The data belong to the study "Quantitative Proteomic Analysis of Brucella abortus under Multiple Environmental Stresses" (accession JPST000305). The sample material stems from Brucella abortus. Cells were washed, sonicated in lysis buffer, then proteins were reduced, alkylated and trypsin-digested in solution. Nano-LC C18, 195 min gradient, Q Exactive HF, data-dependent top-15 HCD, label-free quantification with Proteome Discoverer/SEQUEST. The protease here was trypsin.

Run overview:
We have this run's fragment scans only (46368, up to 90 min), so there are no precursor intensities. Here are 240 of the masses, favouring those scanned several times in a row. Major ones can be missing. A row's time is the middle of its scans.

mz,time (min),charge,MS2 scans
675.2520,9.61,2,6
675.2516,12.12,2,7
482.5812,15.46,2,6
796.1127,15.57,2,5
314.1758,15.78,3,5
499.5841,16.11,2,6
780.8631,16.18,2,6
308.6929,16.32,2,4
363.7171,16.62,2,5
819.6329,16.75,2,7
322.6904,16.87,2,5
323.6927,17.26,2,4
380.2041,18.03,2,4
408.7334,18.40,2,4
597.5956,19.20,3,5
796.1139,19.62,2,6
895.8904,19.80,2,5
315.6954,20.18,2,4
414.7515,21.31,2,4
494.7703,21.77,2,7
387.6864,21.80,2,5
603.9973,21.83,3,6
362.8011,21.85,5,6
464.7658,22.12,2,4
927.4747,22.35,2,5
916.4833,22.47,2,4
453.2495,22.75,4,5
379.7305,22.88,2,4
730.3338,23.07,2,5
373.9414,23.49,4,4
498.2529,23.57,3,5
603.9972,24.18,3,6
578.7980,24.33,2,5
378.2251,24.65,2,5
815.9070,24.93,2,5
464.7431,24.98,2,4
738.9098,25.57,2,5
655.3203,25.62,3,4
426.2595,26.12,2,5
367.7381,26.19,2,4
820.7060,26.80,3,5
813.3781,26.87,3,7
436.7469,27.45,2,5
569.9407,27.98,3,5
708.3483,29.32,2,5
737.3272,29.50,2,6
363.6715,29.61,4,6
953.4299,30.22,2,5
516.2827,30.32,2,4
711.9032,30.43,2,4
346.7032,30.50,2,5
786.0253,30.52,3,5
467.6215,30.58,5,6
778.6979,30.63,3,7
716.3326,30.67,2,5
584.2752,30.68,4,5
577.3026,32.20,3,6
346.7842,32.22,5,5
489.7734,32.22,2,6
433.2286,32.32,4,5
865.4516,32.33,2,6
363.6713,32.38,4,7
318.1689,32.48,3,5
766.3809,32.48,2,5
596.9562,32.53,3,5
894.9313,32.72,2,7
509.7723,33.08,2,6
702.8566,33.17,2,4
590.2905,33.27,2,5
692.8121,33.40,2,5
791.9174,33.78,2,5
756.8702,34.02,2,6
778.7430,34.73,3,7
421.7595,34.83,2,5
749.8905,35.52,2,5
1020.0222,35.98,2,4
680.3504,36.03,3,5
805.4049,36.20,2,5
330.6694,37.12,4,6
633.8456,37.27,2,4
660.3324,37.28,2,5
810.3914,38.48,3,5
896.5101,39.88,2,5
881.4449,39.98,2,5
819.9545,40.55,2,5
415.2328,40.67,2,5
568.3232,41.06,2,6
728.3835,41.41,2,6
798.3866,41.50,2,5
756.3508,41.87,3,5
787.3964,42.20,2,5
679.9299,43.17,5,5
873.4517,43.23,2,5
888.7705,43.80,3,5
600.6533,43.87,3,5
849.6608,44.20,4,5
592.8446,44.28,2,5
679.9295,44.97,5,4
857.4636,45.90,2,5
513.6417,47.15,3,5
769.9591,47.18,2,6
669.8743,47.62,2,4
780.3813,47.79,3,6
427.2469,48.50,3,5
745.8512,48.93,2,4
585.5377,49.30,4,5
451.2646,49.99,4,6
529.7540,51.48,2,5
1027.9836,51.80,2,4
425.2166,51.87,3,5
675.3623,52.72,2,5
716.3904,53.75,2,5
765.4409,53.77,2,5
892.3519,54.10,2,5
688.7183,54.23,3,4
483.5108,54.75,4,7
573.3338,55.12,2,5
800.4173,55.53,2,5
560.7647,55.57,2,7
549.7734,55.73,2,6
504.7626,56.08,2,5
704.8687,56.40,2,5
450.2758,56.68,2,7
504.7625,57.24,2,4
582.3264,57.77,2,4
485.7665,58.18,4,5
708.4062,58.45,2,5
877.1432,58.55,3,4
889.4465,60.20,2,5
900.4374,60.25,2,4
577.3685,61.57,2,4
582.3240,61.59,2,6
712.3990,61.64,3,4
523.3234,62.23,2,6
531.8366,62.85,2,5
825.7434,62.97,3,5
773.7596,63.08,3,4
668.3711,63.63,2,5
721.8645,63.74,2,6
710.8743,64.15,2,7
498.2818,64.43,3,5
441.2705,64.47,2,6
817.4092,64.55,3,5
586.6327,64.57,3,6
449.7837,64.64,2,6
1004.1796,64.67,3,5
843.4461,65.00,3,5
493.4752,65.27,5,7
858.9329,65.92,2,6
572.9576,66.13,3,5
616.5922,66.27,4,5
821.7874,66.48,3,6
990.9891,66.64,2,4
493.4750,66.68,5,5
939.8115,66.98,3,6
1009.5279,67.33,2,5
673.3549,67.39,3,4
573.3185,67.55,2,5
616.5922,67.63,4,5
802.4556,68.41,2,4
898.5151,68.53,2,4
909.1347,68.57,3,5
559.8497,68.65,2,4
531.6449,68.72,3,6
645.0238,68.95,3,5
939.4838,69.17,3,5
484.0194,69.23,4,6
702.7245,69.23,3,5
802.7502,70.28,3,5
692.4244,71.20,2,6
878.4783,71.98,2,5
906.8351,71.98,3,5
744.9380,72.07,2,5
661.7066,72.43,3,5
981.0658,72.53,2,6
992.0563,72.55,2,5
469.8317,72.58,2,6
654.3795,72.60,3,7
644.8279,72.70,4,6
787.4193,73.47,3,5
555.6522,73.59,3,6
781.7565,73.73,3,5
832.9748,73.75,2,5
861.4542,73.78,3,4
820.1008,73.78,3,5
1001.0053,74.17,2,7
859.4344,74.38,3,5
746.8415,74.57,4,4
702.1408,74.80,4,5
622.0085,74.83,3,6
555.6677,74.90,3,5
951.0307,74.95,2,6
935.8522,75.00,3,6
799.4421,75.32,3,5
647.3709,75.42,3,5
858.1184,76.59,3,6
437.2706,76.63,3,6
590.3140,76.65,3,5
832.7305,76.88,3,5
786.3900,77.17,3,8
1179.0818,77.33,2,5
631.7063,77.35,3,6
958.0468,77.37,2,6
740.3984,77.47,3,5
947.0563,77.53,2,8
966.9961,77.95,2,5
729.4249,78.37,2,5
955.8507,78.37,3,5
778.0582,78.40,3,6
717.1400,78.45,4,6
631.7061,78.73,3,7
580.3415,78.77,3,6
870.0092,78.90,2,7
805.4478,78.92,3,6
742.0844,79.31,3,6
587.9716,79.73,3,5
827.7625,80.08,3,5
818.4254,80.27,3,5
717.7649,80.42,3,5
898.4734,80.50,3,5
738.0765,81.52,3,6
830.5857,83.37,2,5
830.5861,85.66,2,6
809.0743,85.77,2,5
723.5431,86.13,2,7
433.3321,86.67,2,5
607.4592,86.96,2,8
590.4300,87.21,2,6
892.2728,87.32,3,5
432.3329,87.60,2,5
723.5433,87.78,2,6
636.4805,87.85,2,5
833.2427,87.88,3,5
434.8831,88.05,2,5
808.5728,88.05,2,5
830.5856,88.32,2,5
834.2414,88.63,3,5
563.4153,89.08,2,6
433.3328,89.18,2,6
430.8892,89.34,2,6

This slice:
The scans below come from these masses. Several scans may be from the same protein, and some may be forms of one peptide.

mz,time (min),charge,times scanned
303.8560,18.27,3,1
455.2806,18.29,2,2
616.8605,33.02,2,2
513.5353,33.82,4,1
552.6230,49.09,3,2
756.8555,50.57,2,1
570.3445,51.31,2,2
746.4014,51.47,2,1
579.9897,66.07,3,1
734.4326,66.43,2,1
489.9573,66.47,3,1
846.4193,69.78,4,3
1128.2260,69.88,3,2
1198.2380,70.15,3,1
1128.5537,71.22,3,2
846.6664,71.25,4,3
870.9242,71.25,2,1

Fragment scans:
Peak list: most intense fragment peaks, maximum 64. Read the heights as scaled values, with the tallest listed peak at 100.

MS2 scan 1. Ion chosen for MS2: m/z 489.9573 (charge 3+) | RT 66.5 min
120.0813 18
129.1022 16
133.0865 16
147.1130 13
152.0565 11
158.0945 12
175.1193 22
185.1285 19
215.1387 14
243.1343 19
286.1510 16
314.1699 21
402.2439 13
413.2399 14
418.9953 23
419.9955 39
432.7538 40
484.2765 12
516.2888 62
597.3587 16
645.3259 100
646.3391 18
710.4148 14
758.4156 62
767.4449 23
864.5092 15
Peak labels: 175.1193 y1 +R; 402.2439 y3 +VQ; 516.2888 y4 +N; 645.3259 y5 +E; 758.4156 y6 +I; 413.2399 b4; 597.3587 b6 +IA; 158.0945 y1-NH3; 286.1510 y2-NH3; 314.1699 y5-H2O(2+); 484.2765 precursor-NH3(3+); 185.1285 int(AL); 215.1387 int(LE-CO); 243.1343 int(LE)
Likeliest peptide: VALEIAIIENVQR
Est. probability: 99%
From: ParB, chromosome partitioning protein ParB (parB, Q57AK0)

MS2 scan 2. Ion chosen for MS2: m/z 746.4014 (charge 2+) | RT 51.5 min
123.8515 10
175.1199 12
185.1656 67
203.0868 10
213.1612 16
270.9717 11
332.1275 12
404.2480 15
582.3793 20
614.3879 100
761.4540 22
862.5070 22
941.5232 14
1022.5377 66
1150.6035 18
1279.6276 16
Peak labels: 404.2480 y4; 614.3879 y6 +PL; 761.4540 y7 +F; 862.5070 y8 +T; 1022.5377 y9 +C[+57.0215]; 1150.6035 y10 +Q; 1279.6276 y11 +E; 213.1612 b2 +LV; 185.1656 a2
Likeliest peptide: LVEQC[+57.0215]TFPLTGVK
Est. probability: 99%
From: PcaJ, 3-oxoadipate CoA-transferase, beta subunit (pcaJ, Q578D0)

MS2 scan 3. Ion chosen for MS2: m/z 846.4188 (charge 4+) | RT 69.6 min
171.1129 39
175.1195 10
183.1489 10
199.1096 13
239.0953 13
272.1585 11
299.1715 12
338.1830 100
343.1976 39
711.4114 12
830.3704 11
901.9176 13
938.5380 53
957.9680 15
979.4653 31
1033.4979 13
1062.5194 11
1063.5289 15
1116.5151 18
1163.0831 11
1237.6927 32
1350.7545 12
Peak labels: 175.1195 y1 +R; 338.1830 y2 +Y; 979.4653 y7; 1116.5151 y8 +H; 957.9680 y15(2+); 199.1096 b2 +TP; 171.1129 a2
Likeliest peptide: TPNGENPLVHGAAPILGVDVWEHSYYIDYR
Est. probability: 60%
From: Superoxide dismutase (BruAb1_0588, Q57EG8), if the peptide is right

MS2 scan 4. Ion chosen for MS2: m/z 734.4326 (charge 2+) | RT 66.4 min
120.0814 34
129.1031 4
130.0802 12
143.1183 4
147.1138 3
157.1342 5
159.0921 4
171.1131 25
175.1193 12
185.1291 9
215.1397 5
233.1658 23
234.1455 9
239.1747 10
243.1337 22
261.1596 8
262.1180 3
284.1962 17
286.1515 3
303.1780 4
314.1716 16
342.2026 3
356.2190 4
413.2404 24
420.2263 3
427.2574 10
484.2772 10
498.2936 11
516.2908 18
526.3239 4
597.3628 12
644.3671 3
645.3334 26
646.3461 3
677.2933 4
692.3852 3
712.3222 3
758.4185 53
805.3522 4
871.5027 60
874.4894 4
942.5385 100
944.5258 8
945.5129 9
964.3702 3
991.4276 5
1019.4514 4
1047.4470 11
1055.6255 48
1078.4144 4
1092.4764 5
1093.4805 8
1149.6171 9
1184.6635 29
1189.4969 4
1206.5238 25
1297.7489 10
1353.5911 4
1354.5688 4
Same neutral mass as scan 1, in a different charge state and at about the same time. Recurring here: that scan's b4, b6, y1, y4, y5 and y6.
Peak labels: 175.1193 y1 +R; 303.1780 y2 +Q; 516.2908 y4 +NV; 645.3334 y5 +E; 758.4185 y6 +I; 871.5027 y7 +I; 942.5385 y8 +A; 1055.6255 y9 +I; 1184.6635 y10 +E; 1297.7489 y11 +L; 171.1131 b2 +VA; 284.1962 b3 +L; 413.2404 b4 +E; 526.3239 b5 +I; 597.3628 b6 +A; 286.1515 y2-NH3; 143.1183 a2; 157.1342 int(AL-CO); 185.1291 int(AL); 215.1397 int(LE-CO); 243.1337 int(LE); 314.1716 int(ALE); 356.2190 int(LEI); 427.2574 int(ALEI)
Likeliest peptide: VALEIAIIENVQR
Est. probability: 99%
From: ParB, chromosome partitioning protein ParB (parB, Q57AK0)

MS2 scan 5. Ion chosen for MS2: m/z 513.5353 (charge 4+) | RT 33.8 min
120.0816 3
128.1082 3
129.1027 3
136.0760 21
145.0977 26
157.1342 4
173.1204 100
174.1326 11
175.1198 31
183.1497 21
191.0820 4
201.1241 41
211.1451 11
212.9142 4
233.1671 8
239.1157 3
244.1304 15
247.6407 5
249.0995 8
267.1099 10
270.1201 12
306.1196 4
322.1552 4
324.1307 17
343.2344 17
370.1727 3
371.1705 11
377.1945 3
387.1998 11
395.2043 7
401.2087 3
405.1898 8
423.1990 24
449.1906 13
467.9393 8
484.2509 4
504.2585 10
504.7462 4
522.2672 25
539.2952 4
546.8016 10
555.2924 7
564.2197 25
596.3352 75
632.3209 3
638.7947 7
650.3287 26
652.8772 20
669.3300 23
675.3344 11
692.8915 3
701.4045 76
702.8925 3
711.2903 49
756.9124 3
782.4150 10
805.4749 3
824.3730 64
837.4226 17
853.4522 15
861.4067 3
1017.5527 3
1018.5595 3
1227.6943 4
Peak labels: 175.1198 y1 +R; 387.1998 y3 +PD; 669.3300 y6 +PGQ; 837.4226 y8 +PA; 546.8016 y10(2+) +VR; 596.3352 y11(2+) +V; 652.8772 y12(2+) +I; 701.4045 y13(2+) +P; 467.9393 y13(3+); 267.1099 b2 +EH; 324.1307 b3 +G; 423.1990 b4 +V; 522.2672 b5 +V; 650.3287 b6 +Q; 370.1727 y3-NH3; 692.8915 y13-NH3(2+); 756.9124 y14-NH3(2+); 249.0995 b2-H2O; 306.1196 b3-H2O; 405.1898 b4-H2O; 504.2585 b5-H2O; 632.3209 b6-H2O; 239.1157 a2; 395.2043 a4; 183.1497 int(PI-CO); 211.1451 int(PI)
Likeliest peptide: EHGVVQPIVVRPAPGQPDR
Est. probability: 99%
From: ParB, chromosome partitioning protein ParB (parB, Q57AK0)

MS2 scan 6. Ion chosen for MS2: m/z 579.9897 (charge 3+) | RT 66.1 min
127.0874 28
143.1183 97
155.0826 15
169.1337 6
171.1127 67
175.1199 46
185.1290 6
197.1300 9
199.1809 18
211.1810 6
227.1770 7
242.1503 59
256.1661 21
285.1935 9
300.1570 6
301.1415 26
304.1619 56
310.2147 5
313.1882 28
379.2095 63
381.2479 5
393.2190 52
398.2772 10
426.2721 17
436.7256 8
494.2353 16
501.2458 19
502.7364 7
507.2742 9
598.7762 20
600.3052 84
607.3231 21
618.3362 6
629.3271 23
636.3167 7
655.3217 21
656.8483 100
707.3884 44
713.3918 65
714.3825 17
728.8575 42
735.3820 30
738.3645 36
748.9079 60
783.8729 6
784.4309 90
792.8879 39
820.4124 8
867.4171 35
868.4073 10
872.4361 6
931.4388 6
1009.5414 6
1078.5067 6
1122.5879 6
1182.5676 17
Peak labels: 175.1199 y1 +R; 304.1619 y2 +E; 629.3271 y5 +PVE; 393.2190 y6(2+) +R; 507.2742 y8(2+) +ID; 600.3052 y10(2+) +GE; 656.8483 y11(2+) +I; 713.3918 y12(2+) +L; 748.9079 y13(2+) +A; 784.4309 y14(2+) +A; 171.1127 b2 +GL; 242.1503 b3 +A; 313.1882 b4 +A; 426.2721 b5 +L; 1182.5676 y10-NH3; 143.1183 a2; 285.1935 a4; 398.2772 a5; 169.1337 int(PV-CO); 185.1290 int(LA); 197.1300 int(PV); 199.1809 int(LI-CO); 227.1770 int(LI); 256.1661 int(LAA); 300.1570 int(IGE)
Likeliest peptide: GLAALIGEIDRPVEER
Est. probability: 99%
From: ParB, chromosome partitioning protein ParB (parB, Q57AK0)

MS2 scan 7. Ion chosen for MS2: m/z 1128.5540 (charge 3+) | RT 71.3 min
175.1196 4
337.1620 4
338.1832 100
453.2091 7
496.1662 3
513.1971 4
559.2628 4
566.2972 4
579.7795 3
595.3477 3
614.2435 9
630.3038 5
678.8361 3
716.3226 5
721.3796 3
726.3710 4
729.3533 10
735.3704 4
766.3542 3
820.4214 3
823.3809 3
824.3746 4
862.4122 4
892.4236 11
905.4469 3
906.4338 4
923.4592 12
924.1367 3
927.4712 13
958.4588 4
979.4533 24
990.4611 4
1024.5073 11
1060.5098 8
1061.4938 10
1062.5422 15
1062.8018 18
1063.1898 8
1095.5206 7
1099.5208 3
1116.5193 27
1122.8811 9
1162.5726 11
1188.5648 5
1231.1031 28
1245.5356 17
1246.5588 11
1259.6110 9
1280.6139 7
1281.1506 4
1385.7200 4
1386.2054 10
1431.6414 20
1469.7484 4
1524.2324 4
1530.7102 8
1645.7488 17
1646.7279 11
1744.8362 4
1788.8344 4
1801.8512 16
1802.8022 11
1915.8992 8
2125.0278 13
Peak labels: 175.1196 y1 +R; 338.1832 y2 +Y; 453.2091 y3 +D; 566.2972 y4 +I; 729.3533 y5 +Y; 892.4236 y6 +Y; 979.4533 y7 +S; 1116.5193 y8 +H; 1245.5356 y9 +E; 1431.6414 y10 +W; 716.3226 y10(2+); 1530.7102 y11 +V; 1645.7488 y12 +D; 823.3809 y12(2+); 1801.8512 y14 +GV; 2125.0278 y17 +PIL; 1162.5726 y20(2+) +GAA; 1231.1031 y21(2+) +H; 1280.6139 y22(2+) +V; 1385.7200 y24(2+) +PL; 614.2435 b6; 824.3746 b8 +PL; 923.4592 b9 +V; 1060.5098 b10 +H; 559.2628 b11(2+) +G; 1188.5648 b12 +A; 1259.6110 b13 +A; 630.3038 b13(2+); 678.8361 b14(2+) +P; 1469.7484 b15 +I; 735.3704 b15(2+); 820.4214 b17(2+) +LG; 927.4712 b19(2+) +VD; 905.4469 b9-H2O; 906.4338 b9-NH3; 1099.5208 b11-H2O; 726.3710 b15-H2O(2+); 1122.8811 precursor-NH3(3+); 337.1620 int(HGAA); 513.1971 int(PN[+0.9840]GEN); 595.3477 int(PILGVD)
Likeliest peptide: TPN[+0.9840]GENPLVHGAAPILGVDVWEHSYYIDYR
Est. probability: 75%
Also possible: TPNGEN[+0.9840]PLVHGAAPILGVDVWEHSYYIDYR (15%)
The peaks do not settle the modification site.
From: Superoxide dismutase (BruAb1_0588, Q57EG8)

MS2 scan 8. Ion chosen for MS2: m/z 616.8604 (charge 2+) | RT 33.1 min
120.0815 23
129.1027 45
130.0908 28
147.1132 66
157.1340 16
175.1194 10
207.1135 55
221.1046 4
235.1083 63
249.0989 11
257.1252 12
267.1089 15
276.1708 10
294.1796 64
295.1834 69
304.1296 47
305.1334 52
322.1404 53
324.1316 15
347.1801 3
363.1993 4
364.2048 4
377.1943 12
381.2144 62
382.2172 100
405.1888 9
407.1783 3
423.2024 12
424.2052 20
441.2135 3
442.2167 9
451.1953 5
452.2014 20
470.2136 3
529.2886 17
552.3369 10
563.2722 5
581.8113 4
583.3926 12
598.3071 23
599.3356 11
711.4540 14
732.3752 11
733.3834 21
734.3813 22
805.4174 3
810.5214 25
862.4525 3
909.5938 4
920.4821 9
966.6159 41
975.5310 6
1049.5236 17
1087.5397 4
Compared with scan 5, this peptide measures about 818.41 Da lighter. The peaks in common include scan 5's b2, b3, b4 and y1.
Peak labels: 175.1194 y1 +R; 583.3926 y5; 711.4540 y6 +Q; 810.5214 y7 +V; 909.5938 y8 +V; 966.6159 y9 +G; 552.3369 y10(2+) +H; 267.1089 b2 +EH; 324.1316 b3 +G; 423.2024 b4 +V; 249.0989 b2-H2O; 405.1888 b4-H2O
Likeliest peptide: EHGVVQPIVVR
Est. probability: 99%
From: ParB, chromosome partitioning protein ParB (parB, Q57AK0)

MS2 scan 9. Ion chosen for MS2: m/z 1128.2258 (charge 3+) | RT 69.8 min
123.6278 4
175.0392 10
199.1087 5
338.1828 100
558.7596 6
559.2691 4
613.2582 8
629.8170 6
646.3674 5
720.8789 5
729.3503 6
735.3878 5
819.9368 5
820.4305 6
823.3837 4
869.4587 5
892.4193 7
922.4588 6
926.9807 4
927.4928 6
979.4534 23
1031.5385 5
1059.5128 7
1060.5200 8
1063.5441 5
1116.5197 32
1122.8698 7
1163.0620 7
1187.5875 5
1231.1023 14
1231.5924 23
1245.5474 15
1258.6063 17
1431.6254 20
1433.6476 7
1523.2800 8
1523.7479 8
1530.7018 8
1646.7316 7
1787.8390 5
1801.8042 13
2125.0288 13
Peak labels: 338.1828 y2 +YR; 729.3503 y5 +YID; 892.4193 y6 +Y; 979.4534 y7 +S; 1116.5197 y8 +H; 558.7596 y8(2+); 1245.5474 y9 +E; 1431.6254 y10 +W; 1530.7018 y11 +V; 1801.8042 y14 +GVD; 2125.0288 y17 +PIL; 1231.1023 y21(2+); 199.1087 b2 +TP; 613.2582 b6; 823.3837 b8 +PL; 922.4588 b9 +V; 1059.5128 b10 +H; 1187.5875 b12 +GA; 1258.6063 b13 +A; 629.8170 b13(2+); 819.9368 b17(2+); 869.4587 b18(2+) +V; 926.9807 b19(2+) +D; 1060.5200 b10+i
Likeliest peptide: TPNGENPLVHGAAPILGVDVWEHSYYIDYR
Est. probability: 99%
From: Superoxide dismutase (BruAb1_0588, Q57EG8)

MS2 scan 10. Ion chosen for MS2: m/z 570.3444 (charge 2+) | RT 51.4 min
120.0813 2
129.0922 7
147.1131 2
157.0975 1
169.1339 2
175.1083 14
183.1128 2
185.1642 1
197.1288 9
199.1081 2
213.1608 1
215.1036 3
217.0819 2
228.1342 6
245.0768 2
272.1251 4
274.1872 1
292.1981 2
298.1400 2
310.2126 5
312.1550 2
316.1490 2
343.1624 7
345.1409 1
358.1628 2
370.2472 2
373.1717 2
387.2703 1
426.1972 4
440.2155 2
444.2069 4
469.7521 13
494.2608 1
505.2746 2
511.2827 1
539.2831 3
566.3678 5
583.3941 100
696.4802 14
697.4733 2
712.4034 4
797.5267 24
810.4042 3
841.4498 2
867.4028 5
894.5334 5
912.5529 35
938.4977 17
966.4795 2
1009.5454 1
Peak labels: 274.1872 y2 +VR; 387.2703 y3 +I; 583.3941 y5 +PV; 292.1981 y5(2+); 696.4802 y6 +I; 797.5267 y7 +T; 912.5529 y8 +D; 228.1342 b3 +AGV; 343.1624 b4 +D; 444.2069 b5 +T; 370.2472 y3-NH3; 566.3678 y5-NH3; 894.5334 y8-H2O; 426.1972 b5-H2O; 539.2831 b6-H2O; 157.0975 int(GV); 169.1339 int(PV-CO); 185.1642 int(VI-CO); 197.1288 int(PV); 213.1608 int(VI); 215.1036 int(VD); 217.0819 int(DT); 272.1251 int(GVD); 298.1400 int(VDT-H2O); 310.2126 int(IPV); 316.1490 int(VDT); 373.1717 int(GVDT)
Likeliest peptide: AGVDTIPVIVR
Est. probability: 99%
From: ParB, chromosome partitioning protein ParB (parB, Q57AK0)

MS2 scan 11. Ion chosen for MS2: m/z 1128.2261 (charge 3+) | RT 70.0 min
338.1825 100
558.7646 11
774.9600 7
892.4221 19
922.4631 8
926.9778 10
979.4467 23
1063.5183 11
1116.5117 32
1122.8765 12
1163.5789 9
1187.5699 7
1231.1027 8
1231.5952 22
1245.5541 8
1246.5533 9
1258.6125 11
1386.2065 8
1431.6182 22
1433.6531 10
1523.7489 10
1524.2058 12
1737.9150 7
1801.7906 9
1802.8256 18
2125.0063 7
Same precursor as scan 9 and at about the same time. The peaks in common include scan 9's y6, y7, y8, y9, y10, y14, y17 and y21(2+).
Peak labels: 338.1825 y2 +YR; 892.4221 y6; 979.4467 y7 +S; 1116.5117 y8 +H; 1245.5541 y9 +E; 1431.6182 y10 +W; 1801.7906 y14; 2125.0063 y17 +PIL; 1231.1027 y21(2+); 922.4631 b9; 558.7646 b11(2+) +HG; 1187.5699 b12 +A; 1258.6125 b13 +A; 1737.9150 b18; 926.9778 b19(2+) +D; 1231.5952 y21(2+)+i; 1246.5533 y9+i
Likeliest peptide: TPNGENPLVHGAAPILGVDVWEHSYYIDYR
Est. probability: 90%
From: Superoxide dismutase (BruAb1_0588, Q57EG8)

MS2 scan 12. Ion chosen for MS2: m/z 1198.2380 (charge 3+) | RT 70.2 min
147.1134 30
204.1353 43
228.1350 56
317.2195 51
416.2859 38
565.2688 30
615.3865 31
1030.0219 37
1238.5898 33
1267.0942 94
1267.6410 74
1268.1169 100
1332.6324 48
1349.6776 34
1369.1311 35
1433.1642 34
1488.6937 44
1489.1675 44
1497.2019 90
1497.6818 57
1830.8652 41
Peak labels: 147.1134 y1 +K; 204.1353 y2 +G; 317.2195 y3 +I; 416.2859 y4 +V; 615.3865 y6 +AQ; 1830.8652 y16; 1238.5898 y21(2+); 1267.0942 y22(2+) +G; 1332.6324 y23(2+) +M; 1497.2019 y26(2+) +EEA; 1488.6937 y26-NH3(2+); 228.1350 int(LN)
Likeliest peptide: ADLNSVEEAMGYQQLIDNHDYTQNDLAQVIGK
Est. probability: 90%
From: ParB, chromosome partitioning protein ParB (parB, Q57AK0)

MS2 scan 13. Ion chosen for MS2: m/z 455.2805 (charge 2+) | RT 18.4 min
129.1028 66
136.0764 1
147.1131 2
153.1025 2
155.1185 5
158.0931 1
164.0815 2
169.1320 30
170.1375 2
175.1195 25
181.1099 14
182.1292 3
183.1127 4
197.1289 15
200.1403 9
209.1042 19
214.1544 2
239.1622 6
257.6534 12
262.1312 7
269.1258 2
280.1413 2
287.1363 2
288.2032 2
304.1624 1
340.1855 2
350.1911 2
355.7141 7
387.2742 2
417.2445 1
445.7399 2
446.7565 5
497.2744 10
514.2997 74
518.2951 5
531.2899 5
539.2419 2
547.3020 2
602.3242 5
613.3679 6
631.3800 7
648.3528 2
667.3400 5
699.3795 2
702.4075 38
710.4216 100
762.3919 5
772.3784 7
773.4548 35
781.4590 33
Peak labels: 175.1195 y1 +R; 304.1624 y2 +E; 417.2445 y3 +I; 514.2997 y4 +P; 257.6534 y4(2+); 613.3679 y5 +V; 710.4216 y6 +P; 355.7141 y6(2+); 781.4590 y7 +A; 200.1403 b2 +KA; 158.0931 y1-NH3; 287.1363 y2-NH3; 497.2744 y4-NH3; 182.1292 b2-H2O; 183.1127 b2-NH3; 169.1320 int(PV-CO); 197.1289 int(PV); 340.1855 int(PIE); 170.1375 int(PV-CO)+i
Likeliest peptide: KAPVPIER
Est. probability: 99%
From: ParB, chromosome partitioning protein ParB (parB, Q57AK0)
Probable second peptide in the scan: HAAILTER, 2+, precursor 455.76. Ions: 209.1042 b2; 280.1413 b3; 518.2951 y4; 631.3800 y5; 773.4548 y7

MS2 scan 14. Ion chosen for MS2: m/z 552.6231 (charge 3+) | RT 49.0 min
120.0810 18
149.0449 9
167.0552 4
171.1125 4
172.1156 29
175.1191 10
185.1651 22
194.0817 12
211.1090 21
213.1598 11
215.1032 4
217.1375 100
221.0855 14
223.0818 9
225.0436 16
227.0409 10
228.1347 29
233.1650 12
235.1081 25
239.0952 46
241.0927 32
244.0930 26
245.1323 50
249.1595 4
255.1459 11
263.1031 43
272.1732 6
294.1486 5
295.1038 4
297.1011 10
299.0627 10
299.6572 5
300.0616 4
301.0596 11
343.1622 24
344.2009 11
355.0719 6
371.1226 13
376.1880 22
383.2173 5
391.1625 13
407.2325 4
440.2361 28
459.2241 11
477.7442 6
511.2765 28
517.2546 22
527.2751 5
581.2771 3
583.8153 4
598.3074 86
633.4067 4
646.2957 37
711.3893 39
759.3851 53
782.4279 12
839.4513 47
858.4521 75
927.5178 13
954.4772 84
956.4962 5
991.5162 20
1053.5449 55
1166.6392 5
Peak labels: 175.1191 y1 +R; 383.2173 y3 +HA; 440.2361 y4 +G; 511.2765 y5 +A; 598.3074 y6 +S; 299.6572 y6(2+); 711.3893 y7 +L; 782.4279 y8 +A; 839.4513 y9 +G; 954.4772 y10 +D; 477.7442 y10(2+); 1053.5449 y11 +V; 527.2751 y11(2+); 1166.6392 y12 +I; 583.8153 y12(2+); 228.1347 b2 +VQ; 343.1622 b3 +D; 581.2771 y6-NH3; 211.1090 b2-NH3; 244.0930 int(DGA); 376.1880 int(DFI); 391.1625 int(QDF); 120.0810 F immonium
Likeliest peptide: VQDFIVDGALSAGHAR
Est. probability: 99%
From: ParB, chromosome partitioning protein ParB (parB, Q57AK0)
Probable second peptide in the scan: MIVIEMNPR, 2+, precursor 551.79. Ions: 245.1323 b2; 272.1732 y2; 344.2009 b3; 517.2546 y4; 646.2957 y5; 759.3851 y6; 858.4521 y7

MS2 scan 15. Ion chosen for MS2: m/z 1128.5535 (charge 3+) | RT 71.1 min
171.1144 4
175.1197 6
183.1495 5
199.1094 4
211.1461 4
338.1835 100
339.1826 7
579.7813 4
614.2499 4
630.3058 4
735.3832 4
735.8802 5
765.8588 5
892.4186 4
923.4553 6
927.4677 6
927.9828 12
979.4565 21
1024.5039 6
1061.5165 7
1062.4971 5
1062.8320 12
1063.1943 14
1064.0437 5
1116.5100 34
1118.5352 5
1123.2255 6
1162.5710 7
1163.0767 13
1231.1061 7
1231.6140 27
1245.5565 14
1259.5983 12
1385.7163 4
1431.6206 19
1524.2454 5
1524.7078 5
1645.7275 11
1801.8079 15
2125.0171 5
Against scan 11, the neutral mass is about 0.98 Da heavier. Recurring here: scan 11's y6, y7, y8, y9, y10, y14, y17 and y21(2+). Moved by the same mass, divided by the ion's charge: scan 11's b9 to 923.4553, b13 to 1259.5983, b19(2+) to 927.4677.
Peak labels: 175.1197 y1 +R; 338.1835 y2 +Y; 892.4186 y6; 979.4565 y7 +S; 1116.5100 y8 +H; 1245.5565 y9 +E; 1431.6206 y10 +W; 765.8588 y11(2+) +V; 1645.7275 y12 +D; 1801.8079 y14 +GV; 2125.0171 y17 +PIL; 1162.5710 y20(2+) +GAA; 1231.1061 y21(2+) +H; 1385.7163 y24(2+) +PLV; 199.1094 b2 +TP; 614.2499 b6; 923.4553 b9 +PLV; 1259.5983 b13; 630.3058 b13(2+); 735.3832 b15(2+) +PI; 927.4677 b19(2+); 1061.5165 b21-NH3(2+); 171.1144 a2; 1231.6140 a13; 183.1495 int(PL-CO); 211.1461 int(PL); 735.8802 b15(2+)+i; 1163.0767 y20(2+)+i
Likeliest peptide: TPN[+0.9840]GENPLVHGAAPILGVDVWEHSYYIDYR
Est. probability: 75%
Also possible: TPNGEN[+0.9840]PLVHGAAPILGVDVWEHSYYIDYR (20%)
The peaks do not settle the modification site.
From: Superoxide dismutase (BruAb1_0588, Q57EG8)

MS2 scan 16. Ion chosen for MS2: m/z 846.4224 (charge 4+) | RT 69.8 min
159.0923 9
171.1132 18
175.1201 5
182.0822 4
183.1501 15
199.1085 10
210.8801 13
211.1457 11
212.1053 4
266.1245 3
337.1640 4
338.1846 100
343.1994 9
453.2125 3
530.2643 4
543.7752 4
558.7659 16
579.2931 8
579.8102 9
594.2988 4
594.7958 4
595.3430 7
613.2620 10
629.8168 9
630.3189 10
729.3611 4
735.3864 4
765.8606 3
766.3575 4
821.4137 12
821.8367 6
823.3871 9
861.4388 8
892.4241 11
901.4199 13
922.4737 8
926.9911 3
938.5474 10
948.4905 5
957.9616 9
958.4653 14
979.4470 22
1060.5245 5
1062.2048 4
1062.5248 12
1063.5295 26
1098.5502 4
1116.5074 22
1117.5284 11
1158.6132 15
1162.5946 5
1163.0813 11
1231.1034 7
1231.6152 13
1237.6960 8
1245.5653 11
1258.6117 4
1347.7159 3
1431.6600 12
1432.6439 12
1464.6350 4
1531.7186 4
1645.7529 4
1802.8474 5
The same neutral mass as scan 11, at another charge and at about the same time. Recurring here: scan 11's b13, b19(2+), y2, y6, y7, y8, y9 and y21(2+).
Peak labels: 175.1201 y1 +R; 338.1846 y2 +Y; 453.2125 y3 +D; 729.3611 y5 +YI; 892.4241 y6 +Y; 979.4470 y7 +S; 1116.5074 y8 +H; 558.7659 y8(2+); 1245.5653 y9 +E; 1431.6600 y10 +W; 765.8606 y11(2+) +V; 1645.7529 y12 +D; 901.4199 y14(2+) +GV; 957.9616 y15(2+) +L; 1098.5502 y18(2+) +API; 1162.5946 y20(2+) +GA; 1231.1034 y21(2+) +H; 1062.2048 y28(3+); 199.1085 b2 +TP; 613.2620 b6; 823.3871 b8 +PL; 922.4737 b9 +V; 530.2643 b10(2+) +H; 594.2988 b12(2+) +GA; 1258.6117 b13 +A; 629.8168 b13(2+); 926.9911 b19(2+); 171.1132 a2; 183.1501 int(PL-CO); 211.1457 int(PL); 212.1053 int(PN); 266.1245 int(HGA); 337.1640 int(HGAA); 159.0923 W immonium; 594.7958 b12(2+)+i; 630.3189 b13(2+)+i; 766.3575 y11(2+)+i; 958.4653 y15(2+)+i; 1231.6152 y21(2+)+i
Likeliest peptide: TPNGENPLVHGAAPILGVDVWEHSYYIDYR
Est. probability: 99%
From: Superoxide dismutase (BruAb1_0588, Q57EG8)

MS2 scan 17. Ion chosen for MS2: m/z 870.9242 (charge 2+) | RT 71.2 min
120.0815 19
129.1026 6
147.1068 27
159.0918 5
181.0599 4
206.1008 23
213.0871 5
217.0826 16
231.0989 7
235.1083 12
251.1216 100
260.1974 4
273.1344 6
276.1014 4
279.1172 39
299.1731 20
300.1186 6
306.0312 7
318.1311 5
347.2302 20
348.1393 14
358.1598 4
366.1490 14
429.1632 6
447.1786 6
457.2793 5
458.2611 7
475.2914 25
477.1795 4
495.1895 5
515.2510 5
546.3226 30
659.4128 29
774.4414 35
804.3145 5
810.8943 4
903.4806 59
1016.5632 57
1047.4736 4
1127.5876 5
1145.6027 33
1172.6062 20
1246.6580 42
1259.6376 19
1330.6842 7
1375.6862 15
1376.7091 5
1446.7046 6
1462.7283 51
Peak labels: 260.1974 y2 +IK; 347.2302 y3 +S; 475.2914 y4 +Q; 546.3226 y5 +A; 659.4128 y6 +L; 774.4414 y7 +D; 903.4806 y8 +E; 1016.5632 y9 +L; 1145.6027 y10 +E; 1246.6580 y11 +T; 1375.6862 y12 +E; 1462.7283 y13 +S; 279.1172 b2 +MF; 366.1490 b3 +S; 495.1895 b4 +E; 129.1026 y1-H2O; 457.2793 y4-H2O; 458.2611 y4-NH3; 1127.5876 y10-H2O; 348.1393 b3-H2O; 477.1795 b4-H2O; 251.1216 a2; 213.0871 int(ET-H2O); 217.0826 int(SE); 231.0989 int(ET); 235.1083 int(FS); 300.1186 int(SET-H2O); 318.1311 int(SET); 358.1598 int(LED); 120.0815 F immonium
Likeliest peptide: MFSETELEDLAQSIK
Est. probability: 99%
From: ParB, chromosome partitioning protein ParB (parB, Q57AK0)
Probable second peptide in the scan: AINLASPSTLADLWNR, 2+, precursor 871.47. Ions: 299.1731 b3; 1172.6062 y10; 1259.6376 y11; 1330.6842 y12

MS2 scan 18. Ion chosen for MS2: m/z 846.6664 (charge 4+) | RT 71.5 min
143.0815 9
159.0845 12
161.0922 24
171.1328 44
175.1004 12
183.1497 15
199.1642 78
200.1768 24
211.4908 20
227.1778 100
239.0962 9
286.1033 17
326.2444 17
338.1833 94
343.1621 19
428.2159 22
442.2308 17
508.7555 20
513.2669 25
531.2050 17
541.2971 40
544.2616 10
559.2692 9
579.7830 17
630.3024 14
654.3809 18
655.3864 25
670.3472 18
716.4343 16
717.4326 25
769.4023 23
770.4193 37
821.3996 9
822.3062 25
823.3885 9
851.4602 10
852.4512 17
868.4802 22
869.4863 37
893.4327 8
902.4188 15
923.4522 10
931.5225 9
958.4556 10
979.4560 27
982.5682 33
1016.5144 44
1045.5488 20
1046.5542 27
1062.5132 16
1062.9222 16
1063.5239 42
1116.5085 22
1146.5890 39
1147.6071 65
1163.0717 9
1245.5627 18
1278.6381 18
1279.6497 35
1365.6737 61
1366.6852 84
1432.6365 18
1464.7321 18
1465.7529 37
Peak labels: 338.1833 y2 +YR; 979.4560 y7; 1116.5085 y8 +H; 1245.5627 y9 +E; 1062.5132 y28(3+); 821.3996 y29(4+) +P; 923.4522 b9; 559.2692 b11(2+) +HG; 630.3024 b13(2+) +AA
Likeliest peptide: TPN[+0.9840]GENPLVHGAAPILGVDVWEHSYYIDYR
Est. probability: 30%
Also possible: TPNGEN[+0.9840]PLVHGAAPILGVDVWEHSYYIDYR (5%)
The peaks do not settle the modification site.
From: Superoxide dismutase (BruAb1_0588, Q57EG8), if the peptide is right

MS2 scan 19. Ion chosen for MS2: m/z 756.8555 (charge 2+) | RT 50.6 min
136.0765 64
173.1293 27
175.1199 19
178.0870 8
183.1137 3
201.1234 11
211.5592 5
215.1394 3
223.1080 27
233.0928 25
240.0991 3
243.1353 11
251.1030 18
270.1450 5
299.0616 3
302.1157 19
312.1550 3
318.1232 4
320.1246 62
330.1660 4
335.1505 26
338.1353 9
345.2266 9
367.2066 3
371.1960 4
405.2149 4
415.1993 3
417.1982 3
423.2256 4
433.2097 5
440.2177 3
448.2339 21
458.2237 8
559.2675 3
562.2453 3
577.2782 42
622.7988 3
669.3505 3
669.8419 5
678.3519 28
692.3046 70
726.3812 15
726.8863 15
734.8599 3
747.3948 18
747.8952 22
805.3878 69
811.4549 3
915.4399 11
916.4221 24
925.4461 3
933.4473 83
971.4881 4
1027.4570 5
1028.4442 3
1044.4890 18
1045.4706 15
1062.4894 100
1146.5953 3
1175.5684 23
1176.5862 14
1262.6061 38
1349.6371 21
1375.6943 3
Peak labels: 175.1199 y1 +R; 335.1505 y2 +C[+57.0215]; 448.2339 y3 +I; 577.2782 y4 +E; 692.3046 y5 +D; 805.3878 y6 +L; 933.4473 y7 +Q; 1062.4894 y8 +E; 1175.5684 y9 +L; 1262.6061 y10 +S; 1349.6371 y11 +S; 251.1030 b2 +YS; 338.1353 b3 +S; 318.1232 y2-NH3; 559.2675 y4-H2O; 915.4399 y7-H2O; 916.4221 y7-NH3; 458.2237 y7-H2O(2+); 1044.4890 y8-H2O; 1045.4706 y8-NH3; 622.7988 y10-H2O(2+); 233.0928 b2-H2O; 320.1246 b3-H2O; 433.2097 b4-H2O; 223.1080 a2; 173.1293 int(SL-CO); 183.1137 int(SL-H2O); 201.1234 int(SL); 215.1394 int(LE-CO); 243.1353 int(LE); 312.1550 int(SLE-H2O); 330.1660 int(SLE); 371.1960 int(LEQ); 417.1982 int(SSLE); 136.0765 Y immonium
Likeliest peptide: YSSLEQLDEIC[+57.0215]R
Est. probability: 99%
From: ParB, chromosome partitioning protein ParB (parB, Q57AK0)

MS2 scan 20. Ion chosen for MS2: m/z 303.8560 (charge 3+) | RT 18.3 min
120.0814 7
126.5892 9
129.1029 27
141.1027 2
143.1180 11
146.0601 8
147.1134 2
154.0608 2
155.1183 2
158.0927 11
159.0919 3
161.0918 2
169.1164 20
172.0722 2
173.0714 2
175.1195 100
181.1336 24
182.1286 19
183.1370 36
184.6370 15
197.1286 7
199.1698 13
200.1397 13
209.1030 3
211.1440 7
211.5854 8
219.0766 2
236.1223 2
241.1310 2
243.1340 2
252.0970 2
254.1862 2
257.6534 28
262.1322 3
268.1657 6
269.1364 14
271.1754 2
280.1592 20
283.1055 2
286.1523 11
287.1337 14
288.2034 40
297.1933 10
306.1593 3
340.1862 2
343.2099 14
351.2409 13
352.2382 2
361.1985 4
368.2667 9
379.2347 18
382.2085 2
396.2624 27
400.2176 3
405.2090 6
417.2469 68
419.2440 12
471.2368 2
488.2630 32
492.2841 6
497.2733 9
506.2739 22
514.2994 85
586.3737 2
Same neutral mass as scan 13, in a different charge state and at about the same time. Shared peaks include that scan's b2, y1, y3, y4 and y4(2+).
Peak labels: 175.1195 y1 +R; 417.2469 y3 +IE; 514.2994 y4 +P; 257.6534 y4(2+); 200.1397 b2 +KA; 297.1933 b3 +P; 396.2624 b4 +V; 158.0927 y1-NH3; 286.1523 y2-H2O; 287.1337 y2-NH3; 400.2176 y3-NH3; 497.2733 y4-NH3; 182.1286 b2-H2O; 379.2347 b4-NH3; 368.2667 a4; 197.1286 int(PV); 211.1440 int(PI); 243.1340 int(IE); 268.1657 int(APV); 340.1862 int(PIE)
Likeliest peptide: KAPVPIER
Est. probability: 99%
From: ParB, chromosome partitioning protein ParB (parB, Q57AK0)

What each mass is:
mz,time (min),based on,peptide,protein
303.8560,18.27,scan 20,KAPVPIER,parB
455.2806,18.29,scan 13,KAPVPIER,parB
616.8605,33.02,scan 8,EHGVVQPIVVR,parB
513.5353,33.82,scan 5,EHGVVQPIVVRPAPGQPDR,parB
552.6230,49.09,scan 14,VQDFIVDGALSAGHAR,parB
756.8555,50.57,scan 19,YSSLEQLDEIC[+57.0215]R,parB
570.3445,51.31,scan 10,AGVDTIPVIVR,parB
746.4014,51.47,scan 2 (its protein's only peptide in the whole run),LVEQC[+57.0215]TFPLTGVK,pcaJ (rests on one peptide)
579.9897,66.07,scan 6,GLAALIGEIDRPVEER,parB
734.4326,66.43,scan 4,VALEIAIIENVQR,parB
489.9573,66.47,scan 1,VALEIAIIENVQR,parB
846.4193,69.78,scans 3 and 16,TPNGENPLVHGAAPILGVDVWEHSYYIDYR,Superoxide dismutase (Q57EG8)
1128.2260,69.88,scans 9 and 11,TPNGENPLVHGAAPILGVDVWEHSYYIDYR,Superoxide dismutase (Q57EG8)
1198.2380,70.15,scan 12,ADLNSVEEAMGYQQLIDNHDYTQNDLAQVIGK,parB
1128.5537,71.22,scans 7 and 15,TPN[+0.9840]GENPLVHGAAPILGVDVWEHSYYIDYR (site uncertain),Superoxide dismutase (Q57EG8)
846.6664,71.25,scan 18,TPN[+0.9840]GENPLVHGAAPILGVDVWEHSYYIDYR (only a guess),"Superoxide dismutase (Q57EG8), if the peptide is right"
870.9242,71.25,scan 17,MFSETELEDLAQSIK,parB

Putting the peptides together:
- Scans 1, 4, 5, 6, 8, 10, 12, 13, 14, 17, 19 and 20: 10 peptides of ParB, chromosome partitioning protein ParB (parB, Q57AK0). These scans cover residues 13-36, 53-86, 102-112, 118-162, 180-195 and 278-289 of its 293 residues.